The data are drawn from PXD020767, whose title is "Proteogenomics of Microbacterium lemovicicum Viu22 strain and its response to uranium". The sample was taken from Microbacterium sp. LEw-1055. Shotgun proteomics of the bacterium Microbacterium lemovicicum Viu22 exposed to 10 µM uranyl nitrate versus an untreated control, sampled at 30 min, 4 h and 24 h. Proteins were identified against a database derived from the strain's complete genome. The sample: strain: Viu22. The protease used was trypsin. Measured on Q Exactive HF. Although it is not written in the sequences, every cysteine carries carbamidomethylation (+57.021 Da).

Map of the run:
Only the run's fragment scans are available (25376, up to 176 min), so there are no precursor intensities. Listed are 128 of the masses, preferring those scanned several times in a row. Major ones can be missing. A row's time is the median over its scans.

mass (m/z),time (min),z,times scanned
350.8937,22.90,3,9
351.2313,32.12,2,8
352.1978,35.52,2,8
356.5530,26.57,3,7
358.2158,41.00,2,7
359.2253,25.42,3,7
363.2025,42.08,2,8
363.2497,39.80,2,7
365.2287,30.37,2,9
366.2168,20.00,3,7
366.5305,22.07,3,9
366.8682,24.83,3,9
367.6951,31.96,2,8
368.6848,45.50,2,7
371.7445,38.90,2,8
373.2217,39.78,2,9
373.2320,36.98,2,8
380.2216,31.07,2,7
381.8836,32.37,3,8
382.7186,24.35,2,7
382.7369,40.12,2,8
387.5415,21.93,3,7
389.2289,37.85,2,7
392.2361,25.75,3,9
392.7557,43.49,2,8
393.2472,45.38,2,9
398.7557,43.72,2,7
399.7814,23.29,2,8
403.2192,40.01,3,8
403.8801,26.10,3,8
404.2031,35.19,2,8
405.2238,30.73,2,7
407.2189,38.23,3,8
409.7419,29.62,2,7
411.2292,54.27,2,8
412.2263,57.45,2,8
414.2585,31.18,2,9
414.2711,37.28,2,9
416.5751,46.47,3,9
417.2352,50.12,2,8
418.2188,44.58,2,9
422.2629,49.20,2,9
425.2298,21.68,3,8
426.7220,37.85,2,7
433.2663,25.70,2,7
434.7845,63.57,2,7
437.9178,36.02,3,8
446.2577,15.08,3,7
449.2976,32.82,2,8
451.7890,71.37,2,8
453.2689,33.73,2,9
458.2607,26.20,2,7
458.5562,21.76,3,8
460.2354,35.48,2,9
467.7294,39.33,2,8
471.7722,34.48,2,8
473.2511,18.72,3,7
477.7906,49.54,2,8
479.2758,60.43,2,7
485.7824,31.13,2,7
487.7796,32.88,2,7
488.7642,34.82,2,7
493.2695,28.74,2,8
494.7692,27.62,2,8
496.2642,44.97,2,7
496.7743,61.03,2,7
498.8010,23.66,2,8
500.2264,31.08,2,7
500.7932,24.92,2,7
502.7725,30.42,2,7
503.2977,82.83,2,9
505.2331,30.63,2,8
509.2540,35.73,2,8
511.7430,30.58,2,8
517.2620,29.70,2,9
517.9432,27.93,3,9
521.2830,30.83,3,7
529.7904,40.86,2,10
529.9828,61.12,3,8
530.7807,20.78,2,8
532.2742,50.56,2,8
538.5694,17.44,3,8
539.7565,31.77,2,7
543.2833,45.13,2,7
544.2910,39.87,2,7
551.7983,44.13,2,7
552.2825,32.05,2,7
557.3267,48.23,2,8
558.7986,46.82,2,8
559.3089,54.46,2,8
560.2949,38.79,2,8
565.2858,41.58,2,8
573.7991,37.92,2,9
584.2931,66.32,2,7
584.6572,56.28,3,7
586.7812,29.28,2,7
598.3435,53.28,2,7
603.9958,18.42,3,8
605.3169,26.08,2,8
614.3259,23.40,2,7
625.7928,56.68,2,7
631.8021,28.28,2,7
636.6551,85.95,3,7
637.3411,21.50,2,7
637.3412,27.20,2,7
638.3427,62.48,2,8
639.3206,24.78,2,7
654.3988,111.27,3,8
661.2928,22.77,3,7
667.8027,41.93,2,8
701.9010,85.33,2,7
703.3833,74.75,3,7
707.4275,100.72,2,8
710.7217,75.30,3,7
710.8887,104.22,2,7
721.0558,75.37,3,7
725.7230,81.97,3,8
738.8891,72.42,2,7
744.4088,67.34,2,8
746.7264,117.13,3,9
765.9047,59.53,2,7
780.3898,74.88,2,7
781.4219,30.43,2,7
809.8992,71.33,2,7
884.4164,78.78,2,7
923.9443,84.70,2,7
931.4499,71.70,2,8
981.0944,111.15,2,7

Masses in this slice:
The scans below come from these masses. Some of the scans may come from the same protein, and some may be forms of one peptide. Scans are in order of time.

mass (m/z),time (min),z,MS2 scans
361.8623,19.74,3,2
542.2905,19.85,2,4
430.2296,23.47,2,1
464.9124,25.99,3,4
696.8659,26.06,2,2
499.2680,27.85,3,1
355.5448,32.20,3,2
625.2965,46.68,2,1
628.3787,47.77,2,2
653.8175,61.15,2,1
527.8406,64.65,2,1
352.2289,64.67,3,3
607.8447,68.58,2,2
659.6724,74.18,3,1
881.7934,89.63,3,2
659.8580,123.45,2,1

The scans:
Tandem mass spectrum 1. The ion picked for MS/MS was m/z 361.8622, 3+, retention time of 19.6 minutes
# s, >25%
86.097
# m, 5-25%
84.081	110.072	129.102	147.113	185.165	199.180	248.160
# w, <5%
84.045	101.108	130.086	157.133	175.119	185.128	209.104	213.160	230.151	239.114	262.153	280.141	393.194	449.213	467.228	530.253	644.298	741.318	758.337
Putative IDs:
  IVINNHMSR - strong
Source protein: a variant or close relative of Multifunctional oxoglutarate decarboxylase/oxoglutarate dehydrogenase thiamine pyrophosphate-binding subunit/dihydrolipoyllysine-residue succinyltransferase subunit (F6W70_06085, A0AAD3ZZE2, Microbacterium maritypicum)
Ion assignments: 86.10 is immonium L/I; 110.07 is immonium H; 175.12 is y_1; 185.17 is a_2; 213.16 is b_2; 262.15 is y_2; 393.19 is y_3; 530.25 is y_4; 644.30 is y_5; 741.32 is y_6-NH3; 758.34 is y_6

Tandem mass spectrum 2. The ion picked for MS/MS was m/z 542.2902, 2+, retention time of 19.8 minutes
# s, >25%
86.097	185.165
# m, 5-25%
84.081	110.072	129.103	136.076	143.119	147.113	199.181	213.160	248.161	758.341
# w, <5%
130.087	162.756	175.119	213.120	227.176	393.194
Same neutral mass as scan 1, at another charge and at about the same time. Shared peaks include that scan's b_2, y_1, y_3 and y_6.
Putative IDs:
  IVINNHMSR - moderate
  IVINNHM(ox)AR - very weak
Source protein: a variant or close relative of Multifunctional oxoglutarate decarboxylase/oxoglutarate dehydrogenase thiamine pyrophosphate-binding subunit/dihydrolipoyllysine-residue succinyltransferase subunit (F6W70_06085, A0AAD3ZZE2, Microbacterium maritypicum), if the peptide is right
Ion assignments for the first candidate: 86.10 is immonium L/I; 110.07 is immonium H; 175.12 is y_1; 185.17 is a_2; 213.16 is b_2; 393.19 is y_3; 758.34 is y_6

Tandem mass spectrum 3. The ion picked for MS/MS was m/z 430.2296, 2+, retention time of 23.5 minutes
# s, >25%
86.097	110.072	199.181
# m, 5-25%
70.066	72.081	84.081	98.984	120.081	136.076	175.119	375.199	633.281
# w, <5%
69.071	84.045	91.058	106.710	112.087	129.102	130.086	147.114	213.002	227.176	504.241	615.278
Putative IDs:
  LLEEAER - strong
Source protein: Membrane protein insertase YidC (RSA3_06685, A0A147F9A9, Microbacterium testaceum)
Ion assignments: 84.05 is immonium E-H2O; 86.10 is immonium L/I; 112.09 is immonium R-NH3; 175.12 is y_1; 199.18 is a_2; 227.18 is b_2; 375.20 is y_3; 504.24 is y_4; 615.28 is y_5-H2O; 633.28 is y_5

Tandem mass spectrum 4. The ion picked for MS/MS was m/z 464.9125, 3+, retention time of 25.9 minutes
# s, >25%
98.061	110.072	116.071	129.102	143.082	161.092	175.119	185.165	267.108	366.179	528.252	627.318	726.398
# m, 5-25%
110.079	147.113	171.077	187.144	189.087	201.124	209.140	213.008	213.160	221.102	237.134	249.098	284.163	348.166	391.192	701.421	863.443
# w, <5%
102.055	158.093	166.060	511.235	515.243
Putative IDs:
  STLVEHVVHTDR - very strong
Ion assignments: 102.06 is immonium E; 110.07 is immonium H; 158.09 is y_1-NH3; 161.09 is a_2; 171.08 is b_2-H2O; 175.12 is y_1; 185.17 is int(LV-CO); 189.09 is b_2; 209.14 is int(HV-CO); 213.16 is int(LV); 237.13 is int(HV); 249.10 is int(EH-H2O); 267.11 is int(EH); 284.16 is b_3-H2O; 348.17 is int(VEH-H2O); 366.18 is int(VEH); 391.19 is y_3; 528.25 is y_4; 627.32 is y_5; 726.40 is y_6; 863.44 is y_7

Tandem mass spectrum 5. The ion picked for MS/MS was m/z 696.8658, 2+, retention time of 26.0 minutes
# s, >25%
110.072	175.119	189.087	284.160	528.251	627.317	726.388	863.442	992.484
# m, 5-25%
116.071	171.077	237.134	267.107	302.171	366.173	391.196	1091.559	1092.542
Same neutral mass as scan 4, in a different charge state and at about the same time. Shared peaks include that scan's b_2, y_1, y_3, y_4, y_5, y_6 and y_7.
Putative IDs:
  STLVEHVVHTDR - very strong
Ion assignments: 110.07 is immonium H; 171.08 is b_2-H2O; 175.12 is y_1; 189.09 is b_2; 237.13 is int(HV); 267.11 is int(EH); 284.16 is b_3-H2O; 302.17 is b_3; 391.20 is y_3; 528.25 is y_4; 627.32 is y_5; 726.39 is y_6; 863.44 is y_7; 992.48 is y_8; 1091.56 is y_9

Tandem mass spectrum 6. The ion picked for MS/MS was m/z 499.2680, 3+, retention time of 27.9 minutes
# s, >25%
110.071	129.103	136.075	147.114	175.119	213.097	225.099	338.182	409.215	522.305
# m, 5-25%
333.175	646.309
Putative IDs:
  SHLALVGTANAQGEK - very strong
Ion assignments: 110.07 is immonium H; 129.10 is y_1-H2O; 147.11 is y_1; 225.10 is b_2; 333.18 is y_3; 338.18 is b_3; 409.22 is b_4; 522.31 is b_5; 646.31 is y_6

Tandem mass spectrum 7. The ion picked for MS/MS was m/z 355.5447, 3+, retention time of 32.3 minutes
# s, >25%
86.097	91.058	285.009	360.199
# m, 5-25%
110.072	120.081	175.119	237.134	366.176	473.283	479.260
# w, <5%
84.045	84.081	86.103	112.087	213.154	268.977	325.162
Putative IDs:
  VHELLIGQR - very strong
Source protein: Multifunctional oxoglutarate decarboxylase/oxoglutarate dehydrogenase thiamine pyrophosphate-binding subunit/dihydrolipoyllysine-residue succinyltransferase subunit (F6W70_06085, A0AAD3ZZE2, Microbacterium maritypicum)
Ion assignments: 84.05 is immonium E-H2O; 86.10 is immonium L/I; 110.07 is immonium H; 112.09 is immonium R-NH3; 175.12 is y_1; 237.13 is b_2; 360.20 is y_3; 366.18 is b_3; 473.28 is y_4; 479.26 is b_4

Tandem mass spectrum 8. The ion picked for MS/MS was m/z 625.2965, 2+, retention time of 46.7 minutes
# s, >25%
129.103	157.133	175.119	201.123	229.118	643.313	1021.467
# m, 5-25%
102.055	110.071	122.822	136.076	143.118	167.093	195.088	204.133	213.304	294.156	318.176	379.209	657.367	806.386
Putative IDs:
  VEGGTYGTFYR - strong
Ion assignments: 102.06 is immonium E; 136.08 is immonium Y; 175.12 is y_1; 201.12 is a_2; 229.12 is b_2; 643.31 is y_5; 806.39 is y_6; 1021.47 is y_9

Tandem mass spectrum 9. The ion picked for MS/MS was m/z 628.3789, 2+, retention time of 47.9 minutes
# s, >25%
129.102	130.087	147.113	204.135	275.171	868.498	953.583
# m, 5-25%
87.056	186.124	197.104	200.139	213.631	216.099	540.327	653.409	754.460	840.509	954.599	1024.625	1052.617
Putative IDs:
  GRLNVLTNIAGK - very strong
Source protein: Multifunctional oxoglutarate decarboxylase/oxoglutarate dehydrogenase thiamine pyrophosphate-binding subunit/dihydrolipoyllysine-residue succinyltransferase subunit (F6W70_06085, A0AAD3ZZE2, Microbacterium maritypicum)
Ion assignments: 87.06 is immonium N; 129.10 is y_1-H2O; 130.09 is y_1-NH3; 147.11 is y_1; 186.12 is y_2-H2O; 197.10 is b_2-NH3; 204.14 is y_2; 216.10 is int(TN); 275.17 is y_3; 540.33 is b_5; 653.41 is b_6; 754.46 is b_7; 840.51 is a_8; 868.50 is b_8; 1024.63 is y_10-H2O; 1052.62 is b_10

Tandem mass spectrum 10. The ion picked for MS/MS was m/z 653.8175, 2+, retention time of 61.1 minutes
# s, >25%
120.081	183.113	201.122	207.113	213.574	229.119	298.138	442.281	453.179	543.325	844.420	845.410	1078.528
Putative IDs:
  IDSFGEDTPLGR - strong
Ion assignments: 120.08 is immonium F; 201.12 is a_2; 229.12 is b_2; 298.14 is b_3-H2O; 442.28 is y_4; 543.33 is y_5; 844.42 is y_8; 1078.53 is y_10

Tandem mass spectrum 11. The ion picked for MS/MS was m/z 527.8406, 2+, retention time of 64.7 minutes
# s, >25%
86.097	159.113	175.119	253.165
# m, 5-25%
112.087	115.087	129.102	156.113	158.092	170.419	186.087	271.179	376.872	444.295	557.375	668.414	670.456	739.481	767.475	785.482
Putative IDs:
  LRDILGVLR - very strong
Source protein: Multifunctional oxoglutarate decarboxylase/oxoglutarate dehydrogenase thiamine pyrophosphate-binding subunit/dihydrolipoyllysine-residue succinyltransferase subunit (F6W70_06085, A0AAD3ZZE2, Microbacterium maritypicum)
Ion assignments: 86.10 is immonium L/I; 112.09 is immonium R-NH3; 158.09 is y_1-NH3; 175.12 is y_1; 253.17 is b_2-NH3; 271.18 is y_2-NH3; 444.30 is y_4; 557.38 is y_5; 668.41 is b_6; 670.46 is y_6; 739.48 is a_7; 767.48 is b_7; 785.48 is y_7

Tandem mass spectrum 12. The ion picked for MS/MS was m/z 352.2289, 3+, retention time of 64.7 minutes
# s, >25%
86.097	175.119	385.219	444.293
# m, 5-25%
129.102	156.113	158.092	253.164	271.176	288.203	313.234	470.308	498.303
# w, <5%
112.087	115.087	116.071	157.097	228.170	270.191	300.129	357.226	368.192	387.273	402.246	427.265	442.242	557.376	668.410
The same neutral mass as scan 11, in a different charge state and at about the same time. Recurring here: scan 11's b_6, y_1, y_4 and y_5.
Putative IDs:
  LRDILGVLR - very strong
Source protein: Multifunctional oxoglutarate decarboxylase/oxoglutarate dehydrogenase thiamine pyrophosphate-binding subunit/dihydrolipoyllysine-residue succinyltransferase subunit (F6W70_06085, A0AAD3ZZE2, Microbacterium maritypicum)
Ion assignments: 86.10 is immonium L/I; 112.09 is immonium R-NH3; 129.10 is int(GV-CO); 157.10 is int(GV); 158.09 is y_1-NH3; 175.12 is y_1; 253.16 is b_2-NH3; 270.19 is b_2; 271.18 is y_2-NH3; 288.20 is y_2; 357.23 is a_3; 368.19 is b_3-NH3; 385.22 is b_3; 387.27 is y_3; 427.27 is y_4-NH3; 444.29 is y_4; 470.31 is a_4; 498.30 is b_4; 557.38 is y_5; 668.41 is b_6

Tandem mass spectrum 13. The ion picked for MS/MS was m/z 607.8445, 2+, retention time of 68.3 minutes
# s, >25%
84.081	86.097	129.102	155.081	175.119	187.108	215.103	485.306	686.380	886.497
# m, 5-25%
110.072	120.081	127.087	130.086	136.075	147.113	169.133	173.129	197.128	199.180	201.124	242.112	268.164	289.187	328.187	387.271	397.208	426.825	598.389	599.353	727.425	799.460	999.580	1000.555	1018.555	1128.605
Putative IDs:
  VPGSFELPVAAK - very strong
Source protein: 6,7-dimethyl-8-ribityllumazine synthase (ribH, A0A147EN88, Microbacterium testaceum)
Ion assignments: 84.08 is immonium K-NH3; 86.10 is immonium L/I; 120.08 is immonium F; 129.10 is y_1-H2O; 130.09 is y_1-NH3; 147.11 is y_1; 169.13 is a_2; 197.13 is b_2; 201.12 is y_2-NH3; 242.11 is int(PGS); 268.16 is int(PVA); 289.19 is y_3; 485.31 is y_5; 598.39 is y_6; 727.43 is y_7; 1000.56 is y_10-H2O; 1018.56 is y_10

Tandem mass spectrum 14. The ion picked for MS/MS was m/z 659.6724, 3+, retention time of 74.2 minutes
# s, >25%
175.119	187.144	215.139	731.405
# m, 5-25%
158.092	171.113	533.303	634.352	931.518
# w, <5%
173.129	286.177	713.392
Putative IDs:
  TLAANMDESLTVPTATSVR - strong
Source protein: Multifunctional oxoglutarate decarboxylase/oxoglutarate dehydrogenase thiamine pyrophosphate-binding subunit/dihydrolipoyllysine-residue succinyltransferase subunit (F6W70_06085, A0AAD3ZZE2, Microbacterium maritypicum)
Ion assignments: 158.09 is y_1-NH3; 175.12 is y_1; 187.14 is a_2; 215.14 is b_2; 286.18 is b_3; 533.30 is y_5; 634.35 is y_6; 713.39 is y_7-H2O; 731.41 is y_7; 931.52 is y_9

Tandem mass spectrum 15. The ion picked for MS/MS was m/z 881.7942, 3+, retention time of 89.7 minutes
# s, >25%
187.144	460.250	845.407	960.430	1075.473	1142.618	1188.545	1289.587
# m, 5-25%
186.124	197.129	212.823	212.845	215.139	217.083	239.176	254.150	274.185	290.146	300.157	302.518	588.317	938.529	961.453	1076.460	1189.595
Putative IDs:
  VALDTGKPVGFGVLTLDDEQQGLDR - strong
Source protein: 6,7-dimethyl-8-ribityllumazine synthase (ribH, A0A147EN88, Microbacterium testaceum)
Ion assignments: 186.12 is int(GK); 187.14 is int(LT-CO); 197.13 is int(PV); 215.14 is int(LT); 217.08 is int(DT); 254.15 is int(PVG); 290.15 is y_2; 300.16 is int(ALD); 460.25 is y_4; 588.32 is y_5; 845.41 is y_7; 938.53 is b_10; 960.43 is y_8; 1075.47 is y_9; 1142.62 is b_12; 1188.55 is y_10; 1289.59 is y_11

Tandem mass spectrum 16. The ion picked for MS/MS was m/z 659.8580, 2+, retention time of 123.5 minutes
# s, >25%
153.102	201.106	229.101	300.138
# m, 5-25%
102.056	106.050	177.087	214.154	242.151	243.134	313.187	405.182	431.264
Putative IDs:
  QIAIFVLEPMAS - strong
Ion assignments: 102.06 is immonium E; 106.05 is y_1; 177.09 is y_2; 214.15 is a_2; 242.15 is b_2; 300.14 is int(PMA); 313.19 is b_3; 405.18 is y_4; 431.26 is int(AIFV)

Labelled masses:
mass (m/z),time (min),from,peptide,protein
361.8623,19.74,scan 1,IVINNHMSR,a variant or close relative of Multifunctional oxoglutarate decarboxylase/oxoglutarate dehydrogenase thiamine pyrophosphate-binding subunit/dihydrolipoyllysine-residue succinyltransferase subunit (A0AAD3ZZE2)
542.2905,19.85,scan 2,IVINNHMSR (uncertain),"a variant or close relative of Multifunctional oxoglutarate decarboxylase/oxoglutarate dehydrogenase thiamine pyrophosphate-binding subunit/dihydrolipoyllysine-residue succinyltransferase subunit (A0AAD3ZZE2), if the peptide is right"
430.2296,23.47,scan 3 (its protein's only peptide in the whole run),LLEEAER,Membrane protein insertase YidC (A0A147F9A9) (rests on one peptide)
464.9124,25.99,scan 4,STLVEHVVHTDR,-
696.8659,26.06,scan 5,STLVEHVVHTDR,-
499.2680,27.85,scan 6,SHLALVGTANAQGEK,-
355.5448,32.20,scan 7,VHELLIGQR,Multifunctional oxoglutarate decarboxylase/oxoglutarate dehydrogenase thiamine pyrophosphate-binding subunit/dihydrolipoyllysine-residue succinyltransferase subunit (A0AAD3ZZE2)
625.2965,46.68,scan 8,VEGGTYGTFYR,-
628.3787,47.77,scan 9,GRLNVLTNIAGK,Multifunctional oxoglutarate decarboxylase/oxoglutarate dehydrogenase thiamine pyrophosphate-binding subunit/dihydrolipoyllysine-residue succinyltransferase subunit (A0AAD3ZZE2)
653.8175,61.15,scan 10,IDSFGEDTPLGR,-
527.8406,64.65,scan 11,LRDILGVLR,Multifunctional oxoglutarate decarboxylase/oxoglutarate dehydrogenase thiamine pyrophosphate-binding subunit/dihydrolipoyllysine-residue succinyltransferase subunit (A0AAD3ZZE2)
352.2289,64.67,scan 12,LRDILGVLR,Multifunctional oxoglutarate decarboxylase/oxoglutarate dehydrogenase thiamine pyrophosphate-binding subunit/dihydrolipoyllysine-residue succinyltransferase subunit (A0AAD3ZZE2)
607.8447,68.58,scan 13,VPGSFELPVAAK,ribH
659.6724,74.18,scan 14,TLAANMDESLTVPTATSVR,Multifunctional oxoglutarate decarboxylase/oxoglutarate dehydrogenase thiamine pyrophosphate-binding subunit/dihydrolipoyllysine-residue succinyltransferase subunit (A0AAD3ZZE2)
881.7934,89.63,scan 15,VALDTGKPVGFGVLTLDDEQQGLDR,ribH
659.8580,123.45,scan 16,QIAIFVLEPMAS,-

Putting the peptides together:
- Scans 1, 7, 9, 11, 12 and 14: 5 peptides of Multifunctional oxoglutarate decarboxylase/oxoglutarate dehydrogenase thiamine pyrophosphate-binding subunit/dihydrolipoyllysine-residue succinyltransferase subunit (F6W70_06085, A0AAD3ZZE2, Microbacterium maritypicum) or of its close relatives. Scan 2 may belong here too.
- Scans 13 and 15: 2 peptides of 6,7-dimethyl-8-ribityllumazine synthase (ribH, A0A147EN88, Microbacterium testaceum). These scans cover residues 54-65 and 103-127 of its 157 residues.